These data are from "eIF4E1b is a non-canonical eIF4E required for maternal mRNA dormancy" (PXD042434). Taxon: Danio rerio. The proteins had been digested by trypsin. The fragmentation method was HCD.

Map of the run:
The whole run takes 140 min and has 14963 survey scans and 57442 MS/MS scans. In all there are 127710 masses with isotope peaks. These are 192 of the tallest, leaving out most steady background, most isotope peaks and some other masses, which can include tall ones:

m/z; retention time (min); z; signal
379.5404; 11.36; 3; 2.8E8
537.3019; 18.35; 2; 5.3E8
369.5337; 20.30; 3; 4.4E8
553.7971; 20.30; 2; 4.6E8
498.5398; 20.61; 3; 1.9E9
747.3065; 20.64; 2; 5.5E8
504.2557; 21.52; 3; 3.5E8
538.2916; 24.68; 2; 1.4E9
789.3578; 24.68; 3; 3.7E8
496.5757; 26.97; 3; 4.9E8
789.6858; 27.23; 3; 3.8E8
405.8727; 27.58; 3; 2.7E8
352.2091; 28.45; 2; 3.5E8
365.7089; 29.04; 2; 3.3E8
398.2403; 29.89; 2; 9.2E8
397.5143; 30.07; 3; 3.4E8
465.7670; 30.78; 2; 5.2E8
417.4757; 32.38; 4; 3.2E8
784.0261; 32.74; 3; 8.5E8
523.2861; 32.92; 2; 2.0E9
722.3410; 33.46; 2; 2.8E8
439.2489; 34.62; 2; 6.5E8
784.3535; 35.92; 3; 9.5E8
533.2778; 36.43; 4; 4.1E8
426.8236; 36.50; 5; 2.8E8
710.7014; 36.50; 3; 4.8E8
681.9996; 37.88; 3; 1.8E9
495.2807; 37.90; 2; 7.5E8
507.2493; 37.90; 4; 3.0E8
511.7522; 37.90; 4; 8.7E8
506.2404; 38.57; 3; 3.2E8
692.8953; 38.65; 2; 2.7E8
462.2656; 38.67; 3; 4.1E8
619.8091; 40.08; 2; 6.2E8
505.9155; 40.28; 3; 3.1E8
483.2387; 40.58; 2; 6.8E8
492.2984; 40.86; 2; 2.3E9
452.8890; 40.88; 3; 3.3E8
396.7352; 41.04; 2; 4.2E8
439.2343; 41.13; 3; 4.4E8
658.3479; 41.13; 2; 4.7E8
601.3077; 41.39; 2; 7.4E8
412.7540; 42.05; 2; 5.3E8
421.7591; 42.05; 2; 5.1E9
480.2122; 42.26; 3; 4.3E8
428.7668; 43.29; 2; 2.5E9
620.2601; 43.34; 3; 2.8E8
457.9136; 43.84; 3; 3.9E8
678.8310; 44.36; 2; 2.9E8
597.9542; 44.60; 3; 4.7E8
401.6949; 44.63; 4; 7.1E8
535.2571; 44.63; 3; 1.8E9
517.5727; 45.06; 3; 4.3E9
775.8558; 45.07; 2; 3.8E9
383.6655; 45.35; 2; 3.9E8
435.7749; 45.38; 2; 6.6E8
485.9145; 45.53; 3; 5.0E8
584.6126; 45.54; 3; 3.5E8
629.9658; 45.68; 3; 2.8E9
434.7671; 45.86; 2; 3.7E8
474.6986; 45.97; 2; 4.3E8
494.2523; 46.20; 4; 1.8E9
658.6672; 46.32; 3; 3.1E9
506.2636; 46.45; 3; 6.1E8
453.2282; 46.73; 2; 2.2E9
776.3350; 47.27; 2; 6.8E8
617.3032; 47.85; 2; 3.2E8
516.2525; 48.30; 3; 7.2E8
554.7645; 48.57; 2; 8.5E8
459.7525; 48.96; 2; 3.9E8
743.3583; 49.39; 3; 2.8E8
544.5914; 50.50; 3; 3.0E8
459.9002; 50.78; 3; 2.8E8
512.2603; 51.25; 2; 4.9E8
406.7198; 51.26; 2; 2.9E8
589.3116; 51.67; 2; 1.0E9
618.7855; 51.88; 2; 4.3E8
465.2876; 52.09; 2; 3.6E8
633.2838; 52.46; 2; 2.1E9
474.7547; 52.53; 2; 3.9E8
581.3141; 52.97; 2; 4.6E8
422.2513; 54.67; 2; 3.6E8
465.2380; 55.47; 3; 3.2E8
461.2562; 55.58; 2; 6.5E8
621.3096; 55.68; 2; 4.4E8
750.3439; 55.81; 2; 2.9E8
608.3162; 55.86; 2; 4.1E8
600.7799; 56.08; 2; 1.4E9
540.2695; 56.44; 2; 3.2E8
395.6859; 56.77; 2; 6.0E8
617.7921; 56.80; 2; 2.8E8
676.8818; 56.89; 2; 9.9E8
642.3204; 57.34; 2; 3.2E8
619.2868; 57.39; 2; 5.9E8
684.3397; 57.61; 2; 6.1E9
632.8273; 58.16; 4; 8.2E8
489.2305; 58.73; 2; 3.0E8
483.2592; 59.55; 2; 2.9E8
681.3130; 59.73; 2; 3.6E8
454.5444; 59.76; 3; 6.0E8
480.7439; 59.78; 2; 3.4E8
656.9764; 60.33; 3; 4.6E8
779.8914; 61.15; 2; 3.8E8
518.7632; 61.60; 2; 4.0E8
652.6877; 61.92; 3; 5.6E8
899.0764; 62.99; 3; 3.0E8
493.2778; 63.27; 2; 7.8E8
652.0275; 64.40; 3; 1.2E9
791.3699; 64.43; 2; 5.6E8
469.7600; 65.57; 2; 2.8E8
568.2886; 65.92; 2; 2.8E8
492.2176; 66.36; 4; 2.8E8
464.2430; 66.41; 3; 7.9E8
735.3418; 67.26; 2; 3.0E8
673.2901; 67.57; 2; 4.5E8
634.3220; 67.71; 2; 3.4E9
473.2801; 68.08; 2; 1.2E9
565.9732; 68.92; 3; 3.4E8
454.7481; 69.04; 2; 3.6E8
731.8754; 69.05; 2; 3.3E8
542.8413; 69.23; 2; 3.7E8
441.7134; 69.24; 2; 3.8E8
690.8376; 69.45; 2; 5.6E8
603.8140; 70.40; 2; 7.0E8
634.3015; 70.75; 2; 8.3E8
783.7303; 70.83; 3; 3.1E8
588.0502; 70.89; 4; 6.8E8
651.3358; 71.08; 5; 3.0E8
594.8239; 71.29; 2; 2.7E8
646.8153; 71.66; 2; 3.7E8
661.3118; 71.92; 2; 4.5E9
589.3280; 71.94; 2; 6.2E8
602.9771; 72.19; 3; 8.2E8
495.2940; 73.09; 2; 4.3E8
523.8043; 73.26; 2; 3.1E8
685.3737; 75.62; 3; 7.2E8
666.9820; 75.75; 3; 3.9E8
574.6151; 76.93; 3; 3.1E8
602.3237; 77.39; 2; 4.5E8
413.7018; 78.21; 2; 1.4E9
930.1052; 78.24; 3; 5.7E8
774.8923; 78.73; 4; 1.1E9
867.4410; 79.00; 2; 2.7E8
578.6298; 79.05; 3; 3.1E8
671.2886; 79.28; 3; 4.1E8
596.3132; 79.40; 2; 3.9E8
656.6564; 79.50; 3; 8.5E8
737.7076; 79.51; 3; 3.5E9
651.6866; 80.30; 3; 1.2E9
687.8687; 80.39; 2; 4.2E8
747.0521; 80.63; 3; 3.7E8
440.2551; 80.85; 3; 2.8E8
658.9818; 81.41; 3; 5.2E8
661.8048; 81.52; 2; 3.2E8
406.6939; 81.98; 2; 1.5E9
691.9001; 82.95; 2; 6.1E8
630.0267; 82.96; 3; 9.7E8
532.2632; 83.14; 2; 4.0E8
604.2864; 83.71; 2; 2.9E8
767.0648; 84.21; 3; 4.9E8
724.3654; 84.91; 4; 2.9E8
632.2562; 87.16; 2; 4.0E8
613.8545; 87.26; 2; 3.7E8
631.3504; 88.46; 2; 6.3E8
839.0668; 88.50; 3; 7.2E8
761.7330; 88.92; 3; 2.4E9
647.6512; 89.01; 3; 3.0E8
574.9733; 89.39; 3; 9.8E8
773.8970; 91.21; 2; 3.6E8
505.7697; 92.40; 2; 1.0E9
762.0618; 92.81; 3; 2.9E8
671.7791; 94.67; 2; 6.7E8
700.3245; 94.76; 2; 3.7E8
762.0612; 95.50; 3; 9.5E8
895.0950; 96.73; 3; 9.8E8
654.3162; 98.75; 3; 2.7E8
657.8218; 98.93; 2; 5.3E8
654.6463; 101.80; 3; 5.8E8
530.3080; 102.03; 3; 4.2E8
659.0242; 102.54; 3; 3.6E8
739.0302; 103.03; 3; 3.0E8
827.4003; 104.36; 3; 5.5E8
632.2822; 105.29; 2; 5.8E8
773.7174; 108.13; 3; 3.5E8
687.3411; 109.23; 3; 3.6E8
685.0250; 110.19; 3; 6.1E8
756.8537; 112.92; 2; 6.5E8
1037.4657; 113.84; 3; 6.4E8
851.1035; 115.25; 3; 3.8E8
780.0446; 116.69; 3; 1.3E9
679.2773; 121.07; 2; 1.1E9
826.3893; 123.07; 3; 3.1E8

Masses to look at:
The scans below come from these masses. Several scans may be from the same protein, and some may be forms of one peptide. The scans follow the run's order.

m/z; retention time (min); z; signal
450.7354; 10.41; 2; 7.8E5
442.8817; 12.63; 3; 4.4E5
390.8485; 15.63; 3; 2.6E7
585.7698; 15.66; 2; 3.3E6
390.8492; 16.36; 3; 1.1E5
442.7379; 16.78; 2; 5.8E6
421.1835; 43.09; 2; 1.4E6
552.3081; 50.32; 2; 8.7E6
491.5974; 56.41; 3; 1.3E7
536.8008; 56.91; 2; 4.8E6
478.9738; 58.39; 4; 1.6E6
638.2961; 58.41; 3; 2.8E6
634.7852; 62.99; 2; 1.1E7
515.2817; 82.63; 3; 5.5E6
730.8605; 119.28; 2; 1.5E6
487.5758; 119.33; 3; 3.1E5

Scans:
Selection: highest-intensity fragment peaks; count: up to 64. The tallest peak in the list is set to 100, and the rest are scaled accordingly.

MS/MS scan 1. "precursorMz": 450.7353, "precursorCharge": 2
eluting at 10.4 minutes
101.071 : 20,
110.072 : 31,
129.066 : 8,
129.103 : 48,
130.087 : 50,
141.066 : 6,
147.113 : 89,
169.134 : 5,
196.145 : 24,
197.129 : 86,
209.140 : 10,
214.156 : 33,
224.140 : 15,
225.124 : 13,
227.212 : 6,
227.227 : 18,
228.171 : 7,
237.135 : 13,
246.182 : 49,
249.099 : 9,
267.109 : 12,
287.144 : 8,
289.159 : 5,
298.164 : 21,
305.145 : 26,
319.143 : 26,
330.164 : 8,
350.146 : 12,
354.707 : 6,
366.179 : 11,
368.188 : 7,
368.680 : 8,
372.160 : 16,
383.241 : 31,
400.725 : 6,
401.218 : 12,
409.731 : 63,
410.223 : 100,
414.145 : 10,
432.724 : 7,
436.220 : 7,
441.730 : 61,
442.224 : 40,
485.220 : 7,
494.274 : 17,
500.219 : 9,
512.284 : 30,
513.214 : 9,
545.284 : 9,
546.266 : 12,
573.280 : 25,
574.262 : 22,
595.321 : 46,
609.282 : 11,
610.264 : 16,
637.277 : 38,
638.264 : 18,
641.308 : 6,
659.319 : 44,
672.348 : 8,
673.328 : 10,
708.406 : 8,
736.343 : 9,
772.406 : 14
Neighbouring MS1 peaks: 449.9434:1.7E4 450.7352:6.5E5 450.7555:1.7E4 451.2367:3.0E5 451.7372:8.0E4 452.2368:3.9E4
Candidate sequences:
1) QLM(ox)EHVK (0.99)
Protein: Piwi-like protein 1 (piwil1, Q8UVX0)
What each peak is: y1 (147.113) | y2 (246.182) | y3 (383.241) | y4 (512.284) | y5 (659.319) | y5^2 (330.164) | y6 (772.406) | y1-H2O (129.103) | y1-NH3 (130.087) | y2-H2O (228.171) | y4-H2O (494.274) | y5-CH4SO (595.321) | y5-H2O (641.308) | y5-CH4SO^2 (298.164) | y6-CH4SO (708.406) | b2-H2O (224.140) | b2-NH3 (225.124) | b3-NH3 (372.160) | b4-H2O (500.219) | b5-H2O (637.277) | b5-NH3 (638.264) | b5-H2O^2 (319.143) | b6-H2O (736.343) | b6-H2O^2 (368.680) | a1 (101.071) | a2 (214.156) | precursor-H2O^2 (441.730) | precursor-NH3^2 (442.224) | int HV-CO (209.140) | int HV (237.135) | int EH-H2O (249.099) | int EH (267.109) | int EHV (366.179) | int M(ox)EH (414.145) | int M(ox)EHV (513.214) | imm(H) (110.072)

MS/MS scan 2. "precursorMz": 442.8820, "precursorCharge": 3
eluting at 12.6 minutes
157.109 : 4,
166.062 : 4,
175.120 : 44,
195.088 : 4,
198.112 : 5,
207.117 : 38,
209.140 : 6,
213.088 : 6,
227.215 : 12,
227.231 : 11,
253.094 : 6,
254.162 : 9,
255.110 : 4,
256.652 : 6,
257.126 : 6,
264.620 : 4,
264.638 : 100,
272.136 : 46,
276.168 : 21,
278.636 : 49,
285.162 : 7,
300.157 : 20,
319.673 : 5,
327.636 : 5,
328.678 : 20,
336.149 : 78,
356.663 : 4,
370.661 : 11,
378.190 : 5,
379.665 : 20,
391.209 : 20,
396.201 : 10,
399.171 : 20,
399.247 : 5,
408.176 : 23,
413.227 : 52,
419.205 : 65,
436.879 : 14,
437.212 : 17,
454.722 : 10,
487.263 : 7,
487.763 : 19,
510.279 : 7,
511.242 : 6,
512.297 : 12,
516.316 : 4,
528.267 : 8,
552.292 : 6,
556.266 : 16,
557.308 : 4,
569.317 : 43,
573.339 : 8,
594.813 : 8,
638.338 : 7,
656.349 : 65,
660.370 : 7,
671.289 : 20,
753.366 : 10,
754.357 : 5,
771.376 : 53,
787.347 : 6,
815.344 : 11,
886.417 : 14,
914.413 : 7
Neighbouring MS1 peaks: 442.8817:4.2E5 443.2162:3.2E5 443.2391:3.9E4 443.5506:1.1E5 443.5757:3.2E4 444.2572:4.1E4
Candidate sequences:
1) RDFHDSGVHTR (0.99)
Protein: Piwi-like protein 1 (piwil1, Q8UVX0)
What each peak is: y1 (175.120) | y2 (276.168) | y3 (413.227) | y3^2 (207.117) | y4 (512.297) | y4^2 (256.652) | y5 (569.317) | y5^2 (285.162) | y6 (656.349) | y6^2 (328.678) | y7 (771.376) | y8^2 (454.722) | b2 (272.136) | b3 (419.205) | b4 (556.266) | b4^2 (278.636) | b5 (671.289) | b5^2 (336.149) | b6^2 (379.665) | b7 (815.344) | b7^2 (408.176) | b8 (914.413) | y1-H2O (157.109) | y3-NH3 (396.201) | y3-H2O^2 (198.112) | y5-NH3 (552.292) | y6-H2O (638.338) | y6-H2O^2 (319.673) | y7-H2O (753.366) | y7-NH3 (754.357) | b2-NH3 (255.110) | b5-NH3^2 (327.636) | b6-H2O^2 (370.661) | b7-H2O^2 (399.171) | a3 (391.209) | a4 (528.267) | a7 (787.347) | a8 (886.417) | precursor-H2O^3 (436.879) | precursor-NH3^3 (437.212) | int HD (253.094)

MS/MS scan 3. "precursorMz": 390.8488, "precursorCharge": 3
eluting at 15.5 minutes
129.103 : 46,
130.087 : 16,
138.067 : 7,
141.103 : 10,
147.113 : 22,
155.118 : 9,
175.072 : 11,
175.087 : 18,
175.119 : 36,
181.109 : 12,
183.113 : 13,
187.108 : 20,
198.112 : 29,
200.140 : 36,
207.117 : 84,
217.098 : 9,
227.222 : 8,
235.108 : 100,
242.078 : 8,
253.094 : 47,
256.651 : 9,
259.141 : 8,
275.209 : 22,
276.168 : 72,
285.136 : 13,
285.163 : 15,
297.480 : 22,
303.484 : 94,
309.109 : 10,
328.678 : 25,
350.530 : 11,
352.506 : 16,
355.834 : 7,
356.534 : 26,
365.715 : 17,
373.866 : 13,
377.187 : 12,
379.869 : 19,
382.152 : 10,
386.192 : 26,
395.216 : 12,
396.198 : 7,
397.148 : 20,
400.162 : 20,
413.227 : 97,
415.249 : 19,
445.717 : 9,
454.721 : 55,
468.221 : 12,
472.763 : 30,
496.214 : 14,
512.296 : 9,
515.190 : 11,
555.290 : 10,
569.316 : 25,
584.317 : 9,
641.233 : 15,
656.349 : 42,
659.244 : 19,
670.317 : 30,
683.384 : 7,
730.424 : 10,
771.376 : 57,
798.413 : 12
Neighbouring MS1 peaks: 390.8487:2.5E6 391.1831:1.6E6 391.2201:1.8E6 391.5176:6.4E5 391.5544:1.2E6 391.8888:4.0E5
Compared with scan 2, the neutral mass is about 156.10 Da lighter. The peaks in common include that scan's y4, y4^2, y5, y5^2, y6, y6^2, y7 and y8^2. Moved by the same mass: that scan's b4 to 400.162 (b3 here), b5 to 515.190 (b4 here), b7 to 659.244 (b6 here).
Candidate sequences:
1) DFHDSGVHTR (0.99)
Protein: Piwi-like protein 1 (piwil1, Q8UVX0)
What each peak is: y1 (175.119) | y2 (276.168) | y3 (413.227) | y3^2 (207.117) | y4 (512.296) | y4^2 (256.651) | y5 (569.316) | y5^2 (285.163) | y6 (656.349) | y6^2 (328.678) | y7 (771.376) | y7^2 (386.192) | y8^2 (454.721) | y8^3 (303.484) | y9^3 (352.506) | b3 (400.162) | b4 (515.190) | b6 (659.244) | y2-NH3 (259.141) | y3-H2O (395.216) | y3-NH3 (396.198) | y3-H2O^2 (198.112) | y7-H2O^2 (377.187) | y8-H2O^2 (445.717) | b3-H2O (382.152) | b6-H2O (641.233) | a2 (235.108) | int HD (253.094) | int FH (285.136) | int HDSG (397.148)

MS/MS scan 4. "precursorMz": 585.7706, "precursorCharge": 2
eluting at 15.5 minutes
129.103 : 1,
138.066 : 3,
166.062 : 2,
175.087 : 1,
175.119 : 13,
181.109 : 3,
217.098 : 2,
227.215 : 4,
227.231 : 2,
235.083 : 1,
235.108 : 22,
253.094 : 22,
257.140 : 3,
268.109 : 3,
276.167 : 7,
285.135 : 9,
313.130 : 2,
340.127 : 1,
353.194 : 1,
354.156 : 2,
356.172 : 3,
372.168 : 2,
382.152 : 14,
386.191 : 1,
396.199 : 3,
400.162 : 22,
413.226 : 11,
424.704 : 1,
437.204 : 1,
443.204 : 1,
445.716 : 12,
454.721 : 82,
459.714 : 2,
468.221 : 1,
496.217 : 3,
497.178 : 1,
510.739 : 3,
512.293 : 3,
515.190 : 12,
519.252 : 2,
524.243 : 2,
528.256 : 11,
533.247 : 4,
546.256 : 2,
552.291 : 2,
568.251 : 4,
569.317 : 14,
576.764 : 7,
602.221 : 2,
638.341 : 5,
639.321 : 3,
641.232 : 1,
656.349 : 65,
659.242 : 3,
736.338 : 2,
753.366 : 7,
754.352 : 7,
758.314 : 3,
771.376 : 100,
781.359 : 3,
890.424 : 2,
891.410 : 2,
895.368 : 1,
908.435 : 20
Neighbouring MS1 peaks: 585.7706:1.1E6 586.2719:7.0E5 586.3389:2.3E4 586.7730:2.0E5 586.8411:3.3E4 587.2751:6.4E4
The same neutral mass as scan 3, at another charge and at about the same time. Shared peaks include scan 3's y2, y3, y4, y5, y6, y7, y7^2 and y8^2.
Candidate sequences:
1) DFHDSGVHTR (0.99)
Protein: Piwi-like protein 1 (piwil1, Q8UVX0)
What each peak is: y1 (175.119) | y2 (276.167) | y3 (413.226) | y4 (512.293) | y5 (569.317) | y6 (656.349) | y7 (771.376) | y7^2 (386.191) | y8 (908.435) | y8^2 (454.721) | y9^2 (528.256) | b3 (400.162) | b4 (515.190) | b5 (602.221) | b6 (659.242) | b7 (758.314) | b8 (895.368) | y3-NH3 (396.199) | y5-NH3 (552.291) | y6-H2O (638.341) | y6-NH3 (639.321) | y7-H2O (753.366) | y7-NH3 (754.352) | y8-H2O (890.424) | y8-NH3 (891.410) | y8-H2O^2 (445.716) | y9-H2O^2 (519.252) | b3-H2O (382.152) | b4-H2O (497.178) | b6-H2O (641.232) | a2 (235.108) | a3 (372.168) | precursor-H2O^2 (576.764) | int HD (253.094) | int FH-CO (257.140) | int FH (285.135) | int HDS (340.127)

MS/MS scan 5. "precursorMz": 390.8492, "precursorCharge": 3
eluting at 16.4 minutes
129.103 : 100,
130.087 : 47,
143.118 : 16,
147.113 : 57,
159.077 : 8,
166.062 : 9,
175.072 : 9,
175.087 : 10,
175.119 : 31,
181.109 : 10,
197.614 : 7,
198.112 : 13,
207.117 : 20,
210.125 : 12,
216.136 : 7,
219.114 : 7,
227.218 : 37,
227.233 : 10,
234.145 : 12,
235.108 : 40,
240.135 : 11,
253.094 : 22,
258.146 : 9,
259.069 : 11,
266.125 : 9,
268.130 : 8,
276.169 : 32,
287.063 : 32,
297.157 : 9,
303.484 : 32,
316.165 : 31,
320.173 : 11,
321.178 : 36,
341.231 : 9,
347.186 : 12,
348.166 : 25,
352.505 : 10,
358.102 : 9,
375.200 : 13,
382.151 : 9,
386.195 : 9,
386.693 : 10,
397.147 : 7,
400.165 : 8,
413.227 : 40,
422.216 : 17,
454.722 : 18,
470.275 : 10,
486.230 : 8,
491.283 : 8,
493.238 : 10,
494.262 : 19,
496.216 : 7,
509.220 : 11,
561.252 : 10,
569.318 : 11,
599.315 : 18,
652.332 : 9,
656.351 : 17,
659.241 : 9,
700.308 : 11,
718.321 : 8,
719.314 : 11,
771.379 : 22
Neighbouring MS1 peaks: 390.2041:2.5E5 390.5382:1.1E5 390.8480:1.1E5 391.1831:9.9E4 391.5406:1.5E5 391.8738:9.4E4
Same neutral mass as scan 4, in a different charge state. Shared peaks include that scan's y1, y2, y3, y5, y6, y7, y7^2 and y8^2.
Candidate sequences:
1) DFHDSGVHTR (0.99)
Protein: Piwi-like protein 1 (piwil1, Q8UVX0)
What each peak is: y1 (175.119) | y2 (276.169) | y3 (413.227) | y3^2 (207.117) | y5 (569.318) | y6 (656.351) | y7 (771.379) | y7^2 (386.195) | y8^2 (454.722) | y8^3 (303.484) | y9^3 (352.505) | b3 (400.165) | b6 (659.241) | y3-H2O^2 (198.112) | b3-H2O (382.151) | a2 (235.108) | int HDSG (397.147)

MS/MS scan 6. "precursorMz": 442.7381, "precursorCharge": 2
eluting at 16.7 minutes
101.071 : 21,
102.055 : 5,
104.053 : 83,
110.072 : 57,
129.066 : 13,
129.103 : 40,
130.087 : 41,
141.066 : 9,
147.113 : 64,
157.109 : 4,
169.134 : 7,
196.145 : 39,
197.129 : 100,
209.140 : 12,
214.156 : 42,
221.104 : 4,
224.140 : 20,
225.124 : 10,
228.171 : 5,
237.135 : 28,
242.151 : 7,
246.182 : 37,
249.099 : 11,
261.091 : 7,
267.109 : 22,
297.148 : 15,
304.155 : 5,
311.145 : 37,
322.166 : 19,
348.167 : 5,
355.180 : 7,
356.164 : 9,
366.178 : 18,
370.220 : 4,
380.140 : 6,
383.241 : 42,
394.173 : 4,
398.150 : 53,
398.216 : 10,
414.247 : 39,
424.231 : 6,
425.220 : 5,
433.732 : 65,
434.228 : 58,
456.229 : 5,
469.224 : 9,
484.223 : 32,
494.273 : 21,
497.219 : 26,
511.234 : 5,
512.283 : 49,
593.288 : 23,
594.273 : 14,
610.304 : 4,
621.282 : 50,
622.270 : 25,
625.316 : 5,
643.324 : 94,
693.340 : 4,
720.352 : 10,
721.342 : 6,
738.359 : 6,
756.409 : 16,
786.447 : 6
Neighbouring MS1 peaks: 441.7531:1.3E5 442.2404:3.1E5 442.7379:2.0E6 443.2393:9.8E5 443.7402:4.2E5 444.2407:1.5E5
Compared with scan 1, the neutral mass is about 15.99 Da lighter. The peaks in common include scan 1's y1, y2, y3 and y4. Shifted by that mass, divided by the ion's charge: scan 1's y5 to 643.324, y5^2 to 322.166, y6 to 756.409.
Candidate sequences:
1) QLMEHVK (0.99)
Protein: Piwi-like protein 1 (piwil1, Q8UVX0)
What each peak is: y1 (147.113) | y2 (246.182) | y3 (383.241) | y4 (512.283) | y5 (643.324) | y5^2 (322.166) | y6 (756.409) | b2 (242.151) | b6 (738.359) | y1-H2O (129.103) | y1-NH3 (130.087) | y2-H2O (228.171) | y4-H2O (494.273) | y5-H2O (625.316) | b2-H2O (224.140) | b2-NH3 (225.124) | b3-H2O (355.180) | b3-NH3 (356.164) | b4-H2O (484.223) | b5-H2O (621.282) | b5-NH3 (622.270) | b5-H2O^2 (311.145) | b6-H2O (720.352) | b6-NH3 (721.342) | a1 (101.071) | a2 (214.156) | precursor-H2O^2 (433.732) | precursor-NH3^2 (434.228) | int HV-CO (209.140) | int HV (237.135) | int EH-H2O (249.099) | int ME (261.091) | int EH (267.109) | int EHV-H2O (348.167) | int EHV (366.178) | int MEH-H2O (380.140) | int MEH (398.150) | int MEHV (497.219) | int LMEH (511.234) | imm(E) (102.055) | imm(M) (104.053) | imm(H) (110.072)

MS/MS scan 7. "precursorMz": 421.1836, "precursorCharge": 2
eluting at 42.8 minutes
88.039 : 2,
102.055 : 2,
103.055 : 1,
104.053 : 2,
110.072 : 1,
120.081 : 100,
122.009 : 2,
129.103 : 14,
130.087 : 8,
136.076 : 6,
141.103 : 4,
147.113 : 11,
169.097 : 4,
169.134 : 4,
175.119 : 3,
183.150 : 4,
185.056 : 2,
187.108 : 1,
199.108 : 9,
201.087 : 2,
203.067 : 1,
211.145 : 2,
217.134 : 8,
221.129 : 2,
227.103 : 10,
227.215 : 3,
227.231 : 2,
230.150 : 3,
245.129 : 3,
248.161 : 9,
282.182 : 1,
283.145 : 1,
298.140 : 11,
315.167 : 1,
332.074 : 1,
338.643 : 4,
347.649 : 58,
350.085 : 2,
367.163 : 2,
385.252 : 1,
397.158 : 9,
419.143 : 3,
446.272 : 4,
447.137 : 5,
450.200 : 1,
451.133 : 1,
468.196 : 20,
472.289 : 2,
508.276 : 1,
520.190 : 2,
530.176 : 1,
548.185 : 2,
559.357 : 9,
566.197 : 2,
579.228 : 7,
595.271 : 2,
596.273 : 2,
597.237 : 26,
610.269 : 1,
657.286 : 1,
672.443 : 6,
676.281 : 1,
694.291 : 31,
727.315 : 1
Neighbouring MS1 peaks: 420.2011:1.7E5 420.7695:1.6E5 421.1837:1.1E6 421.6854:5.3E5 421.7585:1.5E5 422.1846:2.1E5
Candidate sequences:
1) FPEAC[+45.9877]TK (0.90)
Protein: Piwi-like protein 1 (piwil1, Q8UVX0)
What each peak is: y1 (147.113) | y2 (248.161) | y3 (397.158) | y4 (468.196) | y5 (597.237) | y6 (694.291) | y6^2 (347.649) | b2 (245.129) | y1-H2O (129.103) | y1-NH3 (130.087) | y2-H2O (230.150) | y5-H2O (579.228) | y6-H2O (676.281) | y6-H2O^2 (338.643) | a2 (217.134) | int PE-CO (199.108) | int EA (201.087) | int PE (227.103) | int PEA (298.140) | int EAC[+45.9877]-H2O (332.074) | int EAC[+45.9877] (350.085) | int PEAC[+45.9877] (447.137) | int EAC[+45.9877]T (451.133) | int PEAC[+45.9877]T (548.185) | imm(E) (102.055) | imm(F) (120.081)
Likely interfering peptide: APILAVTR [z=2] - b2 (169.097) | y1 (175.119) | b3 (282.182) | y4 (446.272) | y5 (559.357) | y6 (672.443)

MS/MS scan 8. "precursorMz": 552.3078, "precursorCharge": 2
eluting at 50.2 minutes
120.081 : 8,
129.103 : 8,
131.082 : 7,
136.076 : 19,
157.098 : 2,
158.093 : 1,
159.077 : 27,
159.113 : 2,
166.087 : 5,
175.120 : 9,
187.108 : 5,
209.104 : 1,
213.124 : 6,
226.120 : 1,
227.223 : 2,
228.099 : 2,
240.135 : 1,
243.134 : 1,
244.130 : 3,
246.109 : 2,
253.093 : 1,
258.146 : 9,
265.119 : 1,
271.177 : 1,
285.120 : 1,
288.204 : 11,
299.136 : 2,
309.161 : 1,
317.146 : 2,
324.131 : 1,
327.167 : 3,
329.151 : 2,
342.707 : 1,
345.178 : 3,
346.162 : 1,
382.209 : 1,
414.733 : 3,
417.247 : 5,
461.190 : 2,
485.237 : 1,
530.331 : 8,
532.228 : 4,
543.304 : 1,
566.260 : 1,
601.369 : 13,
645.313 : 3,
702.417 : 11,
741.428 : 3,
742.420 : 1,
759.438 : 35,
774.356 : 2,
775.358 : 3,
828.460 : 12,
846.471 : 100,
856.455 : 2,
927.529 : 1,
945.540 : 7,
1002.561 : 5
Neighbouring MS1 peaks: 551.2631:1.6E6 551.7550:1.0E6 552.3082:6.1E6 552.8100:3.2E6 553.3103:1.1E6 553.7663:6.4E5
Candidate sequences:
1) TGVSGTAIELR (0.99)
Protein: Piwi-like protein 1 (piwil1, Q8UVX0)
What each peak is: y1 (175.120) | y2 (288.204) | y3 (417.247) | y4 (530.331) | y5 (601.369) | y6 (702.417) | y7 (759.438) | y8 (846.471) | y9 (945.540) | y10 (1002.561) | b2 (159.077) | b3 (258.146) | b4 (345.178) | y1-NH3 (158.093) | y2-NH3 (271.177) | y6-H2O^2 (342.707) | y7-H2O (741.428) | y8-H2O (828.460) | y8-H2O^2 (414.733) | y9-H2O (927.529) | b3-H2O (240.135) | b4-H2O (327.167) | b6-H2O (485.237) | a2 (131.082) | precursor-H2O^2 (543.304) | int GV-CO (129.103) | int GV (157.098) | int VS-CO (159.113) | int VS (187.108) | int GVS-H2O (226.120) | int SGT-H2O (228.099) | int IE (243.134) | int GVS (244.130) | int SGT (246.109) | int SGTA (317.146)
Likely interfering peptide: AHHDAIEYF [z=2] - y1 (166.087) | b2 (209.104) | y2 (329.151) | b3 (346.162) | b4 (461.190) | b5 (532.228) | b6 (645.313) | b7 (774.356)

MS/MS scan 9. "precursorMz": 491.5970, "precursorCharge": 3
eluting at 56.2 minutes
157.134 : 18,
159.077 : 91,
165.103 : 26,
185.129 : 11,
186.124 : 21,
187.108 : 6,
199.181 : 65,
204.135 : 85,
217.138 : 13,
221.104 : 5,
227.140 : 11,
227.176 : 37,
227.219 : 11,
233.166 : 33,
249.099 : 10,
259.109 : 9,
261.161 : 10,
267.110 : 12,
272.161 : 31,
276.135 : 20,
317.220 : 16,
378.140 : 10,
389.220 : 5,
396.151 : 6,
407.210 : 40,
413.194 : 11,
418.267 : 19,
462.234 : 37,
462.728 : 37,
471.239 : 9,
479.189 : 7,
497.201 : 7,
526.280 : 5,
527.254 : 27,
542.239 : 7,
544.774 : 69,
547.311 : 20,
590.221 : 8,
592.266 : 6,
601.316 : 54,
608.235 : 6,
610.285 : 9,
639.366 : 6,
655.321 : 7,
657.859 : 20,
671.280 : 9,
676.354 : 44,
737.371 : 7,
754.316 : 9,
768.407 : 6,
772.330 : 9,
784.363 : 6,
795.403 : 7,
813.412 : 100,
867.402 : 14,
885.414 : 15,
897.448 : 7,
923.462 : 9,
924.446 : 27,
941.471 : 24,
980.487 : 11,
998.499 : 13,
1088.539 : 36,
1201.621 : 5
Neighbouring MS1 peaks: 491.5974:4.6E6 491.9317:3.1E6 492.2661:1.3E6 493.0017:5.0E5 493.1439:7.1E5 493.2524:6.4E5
Candidate sequences:
1) SALLFQHEETLGK (0.99)
Protein: Piwi-like protein 1 (piwil1, Q8UVX0)
What each peak is: y2 (204.135) | y3 (317.220) | y4 (418.267) | y5 (547.311) | y6 (676.354) | y7 (813.412) | y7^2 (407.210) | y8 (941.471) | y8^2 (471.239) | y9 (1088.539) | y9^2 (544.774) | y10 (1201.621) | y10^2 (601.316) | y11^2 (657.859) | b2 (159.077) | b3 (272.161) | y2-H2O (186.124) | y2-NH3 (187.108) | y7-H2O (795.403) | y8-H2O (923.462) | y8-NH3 (924.446) | y8-H2O^2 (462.234) | y8-NH3^2 (462.728) | b12-NH3^2 (655.321) | int AL-CO (157.134) | int AL (185.129) | int LL-CO (199.181) | int LL (227.176) | int LF-CO (233.166) | int HE-H2O (249.099) | int LF (261.161) | int HE (267.110) | int FQ (276.135) | int HEE-H2O (378.140) | int LFQ (389.220) | int HEE (396.151) | int FQH (413.194) | int HEET (497.201) | int LFQH (526.280) | int FQHE (542.239)

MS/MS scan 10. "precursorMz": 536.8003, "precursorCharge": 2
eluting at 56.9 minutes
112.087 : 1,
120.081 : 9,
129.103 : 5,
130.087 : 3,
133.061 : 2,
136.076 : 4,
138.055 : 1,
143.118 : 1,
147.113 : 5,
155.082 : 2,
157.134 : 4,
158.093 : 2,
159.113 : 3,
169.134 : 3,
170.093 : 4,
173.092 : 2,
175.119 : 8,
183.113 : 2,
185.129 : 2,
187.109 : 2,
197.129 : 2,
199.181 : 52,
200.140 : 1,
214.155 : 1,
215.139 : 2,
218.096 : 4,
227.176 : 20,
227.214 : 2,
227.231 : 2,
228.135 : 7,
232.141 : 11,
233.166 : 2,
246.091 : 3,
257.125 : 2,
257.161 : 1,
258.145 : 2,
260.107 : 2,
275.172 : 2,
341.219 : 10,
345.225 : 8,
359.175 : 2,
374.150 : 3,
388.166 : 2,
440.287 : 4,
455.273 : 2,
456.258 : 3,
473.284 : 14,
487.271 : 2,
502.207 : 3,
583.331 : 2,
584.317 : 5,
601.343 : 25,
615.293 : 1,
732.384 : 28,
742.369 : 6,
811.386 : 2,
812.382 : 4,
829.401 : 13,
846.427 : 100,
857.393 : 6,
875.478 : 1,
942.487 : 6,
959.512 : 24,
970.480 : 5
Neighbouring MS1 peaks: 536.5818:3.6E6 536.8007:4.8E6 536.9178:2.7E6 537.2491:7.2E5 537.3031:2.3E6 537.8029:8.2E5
Candidate sequences:
1) ILNMQQIGR (0.99)
Protein: Piwi-like protein 1 (piwil1, Q8UVX0)
What each peak is: y1 (175.119) | y2 (232.141) | y3 (345.225) | y4 (473.284) | y5 (601.343) | y6 (732.384) | y7 (846.427) | y8 (959.512) | b2 (227.176) | b3 (341.219) | y1-NH3 (158.093) | y4-H2O (455.273) | y4-NH3 (456.258) | y5-NH3 (584.317) | y7-NH3 (829.401) | y8-NH3 (942.487) | a2 (199.181) | int LN-CO (200.140) | int NM-CO (218.096) | int LN (228.135) | int NM (246.091) | int QQ (257.125) | int MQ (260.107) | int LNM (359.175) | int NMQ (374.150) | int MQQ (388.166) | int NMQQ (502.207) | imm(R-NH3) (112.087)

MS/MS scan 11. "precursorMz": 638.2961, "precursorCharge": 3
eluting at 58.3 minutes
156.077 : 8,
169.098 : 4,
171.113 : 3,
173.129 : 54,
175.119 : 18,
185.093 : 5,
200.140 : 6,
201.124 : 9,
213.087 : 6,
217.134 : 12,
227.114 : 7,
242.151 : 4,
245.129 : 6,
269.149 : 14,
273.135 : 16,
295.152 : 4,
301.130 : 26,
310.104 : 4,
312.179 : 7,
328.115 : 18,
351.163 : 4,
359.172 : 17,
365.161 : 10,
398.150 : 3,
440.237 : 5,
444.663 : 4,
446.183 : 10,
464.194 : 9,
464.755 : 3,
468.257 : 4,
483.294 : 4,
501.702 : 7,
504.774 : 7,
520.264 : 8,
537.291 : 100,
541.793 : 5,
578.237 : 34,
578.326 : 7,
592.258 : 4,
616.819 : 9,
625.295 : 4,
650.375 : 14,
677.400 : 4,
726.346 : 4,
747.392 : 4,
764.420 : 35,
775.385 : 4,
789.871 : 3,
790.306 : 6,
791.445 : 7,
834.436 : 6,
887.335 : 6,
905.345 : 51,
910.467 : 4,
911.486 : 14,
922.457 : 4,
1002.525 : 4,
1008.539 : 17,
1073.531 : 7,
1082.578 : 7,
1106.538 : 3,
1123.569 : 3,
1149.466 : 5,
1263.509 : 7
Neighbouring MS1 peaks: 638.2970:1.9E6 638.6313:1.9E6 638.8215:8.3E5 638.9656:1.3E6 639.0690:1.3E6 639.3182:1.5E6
Candidate sequences:
1) HYYNPDDPFNIPQHR (0.99)
Protein: Piwi-like protein 1 (piwil1, Q8UVX0)
What each peak is: y1 (175.119) | y2 (312.179) | y3 (440.237) | y4 (537.291) | y4^2 (269.149) | y5 (650.375) | y6 (764.420) | y7 (911.486) | y8 (1008.539) | y8^2 (504.774) | y9 (1123.569) | b2 (301.130) | b3 (464.194) | b4 (578.237) | b7 (905.345) | b8^2 (501.702) | b9 (1149.466) | b10 (1263.509) | y2-NH3 (295.152) | y4-NH3 (520.264) | y6-NH3 (747.392) | y9-NH3 (1106.538) | b3-H2O (446.183) | b7-H2O (887.335) | b7-NH3^2 (444.663) | a2 (273.135) | int PD-CO (185.093) | int PD (213.087) | int PF-CO (217.134) | int PF (245.129) | int PDD (328.115) | int PFN (359.172)

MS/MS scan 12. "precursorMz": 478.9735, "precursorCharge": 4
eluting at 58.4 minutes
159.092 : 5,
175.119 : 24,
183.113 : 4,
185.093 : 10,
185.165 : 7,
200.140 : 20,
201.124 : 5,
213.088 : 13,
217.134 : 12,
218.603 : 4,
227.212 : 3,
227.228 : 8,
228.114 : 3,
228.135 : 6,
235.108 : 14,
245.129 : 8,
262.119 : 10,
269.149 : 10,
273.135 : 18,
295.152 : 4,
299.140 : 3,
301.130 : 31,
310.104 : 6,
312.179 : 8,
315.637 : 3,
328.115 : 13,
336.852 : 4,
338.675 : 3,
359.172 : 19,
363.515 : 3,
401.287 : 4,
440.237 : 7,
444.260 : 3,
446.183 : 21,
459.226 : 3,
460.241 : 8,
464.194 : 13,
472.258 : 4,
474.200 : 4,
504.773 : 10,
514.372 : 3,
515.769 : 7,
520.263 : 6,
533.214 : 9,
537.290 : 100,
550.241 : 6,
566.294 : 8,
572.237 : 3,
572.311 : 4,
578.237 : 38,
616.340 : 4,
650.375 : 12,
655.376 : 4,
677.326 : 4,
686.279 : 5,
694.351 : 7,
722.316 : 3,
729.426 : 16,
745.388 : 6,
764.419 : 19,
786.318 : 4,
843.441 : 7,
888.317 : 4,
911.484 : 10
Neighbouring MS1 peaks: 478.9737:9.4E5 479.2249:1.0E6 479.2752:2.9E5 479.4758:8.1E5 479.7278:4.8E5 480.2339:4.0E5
The same neutral mass as scan 11, at another charge and at about the same time. Recurring here: scan 11's y2, y3, y4, y4^2, y5, y6, y7 and y8^2.
Candidate sequences:
1) HYYNPDDPFNIPQHR (0.99)
Protein: Piwi-like protein 1 (piwil1, Q8UVX0)
What each peak is: y1 (175.119) | y2 (312.179) | y3 (440.237) | y4 (537.290) | y4^2 (269.149) | y5 (650.375) | y6 (764.419) | y7 (911.484) | y8^2 (504.773) | y8^3 (336.852) | b2 (301.130) | b3 (464.194) | b4 (578.237) | y2-NH3 (295.152) | y4-NH3 (520.263) | b3-H2O (446.183) | b7-NH3 (888.317) | a2 (273.135) | a4 (550.241) | int PD-CO (185.093) | int NI-CO (200.140) | int PD (213.088) | int PF-CO (217.134) | int NI (228.135) | int PF (245.129) | int FN (262.119) | int PDD (328.115) | int PFN (359.172) | int PFNI (472.258) | int DPFN (474.200) | int PDDPF (572.237) | int PDDPFN (686.279)

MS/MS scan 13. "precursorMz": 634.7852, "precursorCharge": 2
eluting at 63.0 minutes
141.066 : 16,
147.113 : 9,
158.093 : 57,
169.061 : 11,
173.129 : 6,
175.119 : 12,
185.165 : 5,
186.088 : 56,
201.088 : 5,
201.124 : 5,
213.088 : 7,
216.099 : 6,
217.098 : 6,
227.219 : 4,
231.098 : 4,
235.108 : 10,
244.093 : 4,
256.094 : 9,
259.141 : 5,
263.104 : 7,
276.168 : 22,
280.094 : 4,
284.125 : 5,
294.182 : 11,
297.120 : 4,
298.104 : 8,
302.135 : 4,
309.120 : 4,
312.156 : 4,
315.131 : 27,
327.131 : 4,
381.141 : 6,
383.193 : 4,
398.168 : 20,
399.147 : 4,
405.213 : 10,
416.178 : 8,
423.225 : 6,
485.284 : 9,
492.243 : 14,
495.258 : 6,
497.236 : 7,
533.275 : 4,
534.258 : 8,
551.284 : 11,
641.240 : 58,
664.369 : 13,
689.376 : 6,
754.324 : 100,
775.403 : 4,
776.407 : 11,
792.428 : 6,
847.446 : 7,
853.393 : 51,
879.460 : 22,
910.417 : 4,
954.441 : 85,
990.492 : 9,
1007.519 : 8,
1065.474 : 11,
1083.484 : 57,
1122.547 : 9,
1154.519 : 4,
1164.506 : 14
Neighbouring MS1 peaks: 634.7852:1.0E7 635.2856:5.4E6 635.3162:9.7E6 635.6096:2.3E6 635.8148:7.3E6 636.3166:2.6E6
Candidate sequences:
1) NAETVLC[+45.9877]SETR (0.90)
Protein: Piwi-like protein 1 (piwil1, Q8UVX0)
What each peak is: y1 (175.119) | y2 (276.168) | y3 (405.213) | y4 (492.243) | y5 (641.240) | y6 (754.324) | y7 (853.393) | y8 (954.441) | y9 (1083.484) | y10 (1154.519) | b2 (186.088) | b3 (315.131) | b4 (416.178) | y2-NH3 (259.141) | y9-H2O (1065.474) | b2-NH3 (169.061) | b3-H2O (297.120) | b3-NH3 (298.104) | b4-H2O (398.168) | b5-H2O (497.236) | a2 (158.093) | int TV-CO (173.129) | int AE (201.088) | int TV (201.124) | int ET-H2O (213.088) | int ET (231.098) | int AET-H2O (284.125) | int AET (302.135)

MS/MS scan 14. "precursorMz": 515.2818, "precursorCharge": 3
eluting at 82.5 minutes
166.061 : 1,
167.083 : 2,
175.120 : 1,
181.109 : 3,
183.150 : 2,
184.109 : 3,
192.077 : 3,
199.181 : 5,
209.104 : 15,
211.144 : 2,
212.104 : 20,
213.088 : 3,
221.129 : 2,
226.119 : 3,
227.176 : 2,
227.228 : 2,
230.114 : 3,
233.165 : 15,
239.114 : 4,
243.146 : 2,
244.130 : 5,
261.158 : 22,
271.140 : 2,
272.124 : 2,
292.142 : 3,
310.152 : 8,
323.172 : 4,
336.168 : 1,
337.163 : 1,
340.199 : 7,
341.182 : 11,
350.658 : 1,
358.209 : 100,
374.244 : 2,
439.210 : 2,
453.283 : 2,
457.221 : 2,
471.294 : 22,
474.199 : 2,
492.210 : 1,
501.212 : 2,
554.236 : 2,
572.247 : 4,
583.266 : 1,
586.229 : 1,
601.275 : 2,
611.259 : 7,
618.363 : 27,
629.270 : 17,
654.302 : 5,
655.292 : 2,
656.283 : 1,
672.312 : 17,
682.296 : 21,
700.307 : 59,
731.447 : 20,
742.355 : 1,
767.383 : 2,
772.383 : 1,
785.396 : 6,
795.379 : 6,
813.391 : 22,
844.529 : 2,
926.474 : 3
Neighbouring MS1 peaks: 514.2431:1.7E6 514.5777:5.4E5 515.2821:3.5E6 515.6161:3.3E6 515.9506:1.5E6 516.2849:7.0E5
Candidate sequences:
1) AHTFDGAILFLPNK (0.99)
Protein: Piwi-like protein 1 (piwil1, Q8UVX0)
What each peak is: y2 (261.158) | y3 (358.209) | y4 (471.294) | y5 (618.363) | y6 (731.447) | y7 (844.529) | b2 (209.104) | b3 (310.152) | b4 (457.221) | b5 (572.247) | b6 (629.270) | b7 (700.307) | b7^2 (350.658) | b8 (813.391) | b9 (926.474) | y2-H2O (243.146) | y2-NH3 (244.130) | y3-H2O (340.199) | y3-NH3 (341.182) | y4-H2O (453.283) | b3-H2O (292.142) | b4-H2O (439.210) | b5-H2O (554.236) | b6-H2O (611.259) | b7-H2O (682.296) | b8-H2O (795.379) | a2 (181.109) | a6 (601.275) | a7 (672.312) | a8 (785.396) | int LP-CO (183.150) | int PN-CO (184.109) | int IL-CO (199.181) | int LP (211.144) | int PN (212.104) | int IL (227.176) | int HT (239.114) | int ILF (374.244) | int HTFD (501.212)

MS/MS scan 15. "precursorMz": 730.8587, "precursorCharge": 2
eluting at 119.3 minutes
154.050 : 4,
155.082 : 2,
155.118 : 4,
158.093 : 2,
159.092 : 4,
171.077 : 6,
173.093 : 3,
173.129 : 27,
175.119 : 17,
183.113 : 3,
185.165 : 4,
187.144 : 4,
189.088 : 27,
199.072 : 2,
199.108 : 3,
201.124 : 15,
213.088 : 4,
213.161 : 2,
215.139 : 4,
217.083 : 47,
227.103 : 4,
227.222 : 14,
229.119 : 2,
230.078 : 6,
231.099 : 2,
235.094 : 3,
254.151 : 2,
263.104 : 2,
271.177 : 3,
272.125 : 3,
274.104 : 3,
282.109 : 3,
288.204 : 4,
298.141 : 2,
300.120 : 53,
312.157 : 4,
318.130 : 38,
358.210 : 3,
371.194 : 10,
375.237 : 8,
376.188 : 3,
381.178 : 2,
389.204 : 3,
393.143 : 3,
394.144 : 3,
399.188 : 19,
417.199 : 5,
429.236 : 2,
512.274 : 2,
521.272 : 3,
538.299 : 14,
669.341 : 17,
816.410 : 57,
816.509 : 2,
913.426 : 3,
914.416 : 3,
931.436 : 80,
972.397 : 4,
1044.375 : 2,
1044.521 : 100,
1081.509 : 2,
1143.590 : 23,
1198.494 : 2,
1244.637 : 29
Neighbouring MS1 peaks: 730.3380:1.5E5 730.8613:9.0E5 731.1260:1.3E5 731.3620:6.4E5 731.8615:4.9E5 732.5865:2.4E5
Candidate sequences:
1) SETVLDFMYSLR (0.99)
Protein: Piwi-like protein 1 (piwil1, Q8UVX0)
What each peak is: y1 (175.119) | y2 (288.204) | y3 (375.237) | y4 (538.299) | y5 (669.341) | y6 (816.410) | y7 (931.436) | y8 (1044.521) | y9 (1143.590) | y10 (1244.637) | b2 (217.083) | b3 (318.130) | b4 (417.199) | y1-NH3 (158.093) | y2-NH3 (271.177) | y3-NH3 (358.210) | y4-NH3 (521.272) | y7-H2O (913.426) | y7-NH3 (914.416) | b2-H2O (199.072) | b3-H2O (300.120) | b4-H2O (399.188) | b5-H2O (512.274) | a2 (189.088) | a4 (389.204) | int TV-CO (173.129) | int TV-H2O (183.113) | int VL-CO (185.165) | int TV (201.124) | int ET-H2O (213.088) | int VL (213.161) | int LD (229.119) | int ET (231.099) | int DF (263.104) | int LDF (376.188) | int DFM (394.144) | int TVLD (429.236)

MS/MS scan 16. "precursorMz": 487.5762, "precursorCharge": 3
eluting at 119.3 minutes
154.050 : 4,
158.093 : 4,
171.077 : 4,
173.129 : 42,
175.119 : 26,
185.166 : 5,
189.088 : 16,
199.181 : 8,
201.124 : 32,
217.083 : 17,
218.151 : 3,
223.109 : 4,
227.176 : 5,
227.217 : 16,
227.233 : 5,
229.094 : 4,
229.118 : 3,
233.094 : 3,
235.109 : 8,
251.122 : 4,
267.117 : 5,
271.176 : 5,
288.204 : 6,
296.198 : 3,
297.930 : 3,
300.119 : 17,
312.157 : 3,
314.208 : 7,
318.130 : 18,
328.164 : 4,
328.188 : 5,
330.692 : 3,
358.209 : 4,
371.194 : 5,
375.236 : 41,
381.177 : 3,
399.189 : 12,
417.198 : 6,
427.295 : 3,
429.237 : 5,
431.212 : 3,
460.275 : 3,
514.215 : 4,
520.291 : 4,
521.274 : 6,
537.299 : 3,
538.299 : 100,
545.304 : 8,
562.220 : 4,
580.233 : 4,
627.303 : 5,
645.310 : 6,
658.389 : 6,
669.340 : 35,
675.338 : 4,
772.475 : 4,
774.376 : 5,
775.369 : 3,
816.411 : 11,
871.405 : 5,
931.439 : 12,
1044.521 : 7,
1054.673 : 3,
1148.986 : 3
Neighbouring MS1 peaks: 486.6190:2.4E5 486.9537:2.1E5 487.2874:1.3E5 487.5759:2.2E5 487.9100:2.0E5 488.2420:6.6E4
Same neutral mass as scan 15, in a different charge state and at about the same time. Shared peaks include that scan's y1, y2, y3, y4, y5, y6, y7 and y8.
Candidate sequences:
1) SETVLDFMYSLR (0.99)
Protein: Piwi-like protein 1 (piwil1, Q8UVX0)
What each peak is: y1 (175.119) | y2 (288.204) | y3 (375.236) | y4 (538.299) | y5 (669.340) | y6 (816.411) | y7 (931.439) | y8 (1044.521) | b2 (217.083) | b3 (318.130) | b4 (417.198) | b6 (645.310) | y1-NH3 (158.093) | y2-NH3 (271.176) | y3-NH3 (358.209) | y4-H2O (520.291) | y4-NH3 (521.274) | b3-H2O (300.119) | b4-H2O (399.189) | b6-H2O (627.303) | b7-H2O (774.376) | a2 (189.088) | int LD (229.118) | int VLD (328.188) | int TVLD (429.237)
Likely interfering peptide: TVLIMELINNVAK [z=3] - b2 (201.124) | y2 (218.151) | b3 (314.208) | b4 (427.295) | y5 (545.304) | y6 (658.389)

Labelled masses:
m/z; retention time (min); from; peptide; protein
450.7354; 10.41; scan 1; QLM(ox)EHVK; piwil1
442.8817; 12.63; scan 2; RDFHDSGVHTR; piwil1
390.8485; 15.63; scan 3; DFHDSGVHTR; piwil1
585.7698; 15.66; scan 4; DFHDSGVHTR; piwil1
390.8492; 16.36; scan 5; DFHDSGVHTR; piwil1
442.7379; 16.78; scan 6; QLMEHVK; piwil1
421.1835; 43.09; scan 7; FPEAC[+45.9877]TK; piwil1
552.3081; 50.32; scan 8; TGVSGTAIELR; piwil1
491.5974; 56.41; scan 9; SALLFQHEETLGK; piwil1
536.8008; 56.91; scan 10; ILNMQQIGR; piwil1
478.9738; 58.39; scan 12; HYYNPDDPFNIPQHR; piwil1
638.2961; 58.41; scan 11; HYYNPDDPFNIPQHR; piwil1
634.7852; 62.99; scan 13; NAETVLC[+45.9877]SETR; piwil1
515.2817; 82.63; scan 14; AHTFDGAILFLPNK; piwil1
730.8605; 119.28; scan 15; SETVLDFMYSLR; piwil1
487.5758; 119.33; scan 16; SETVLDFMYSLR; piwil1

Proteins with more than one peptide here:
- Scans 1, 2, 3, 4, 5, 6, 7, 8, 9, 10, 11, 12, 13, 14, 15 and 16: 11 peptides of Piwi-like protein 1 (piwil1, Q8UVX0). These scans cover residues 82-99, 103-113, 145-171, 174-184, 220-243, 274-285 and 293-299 of its 858 residues.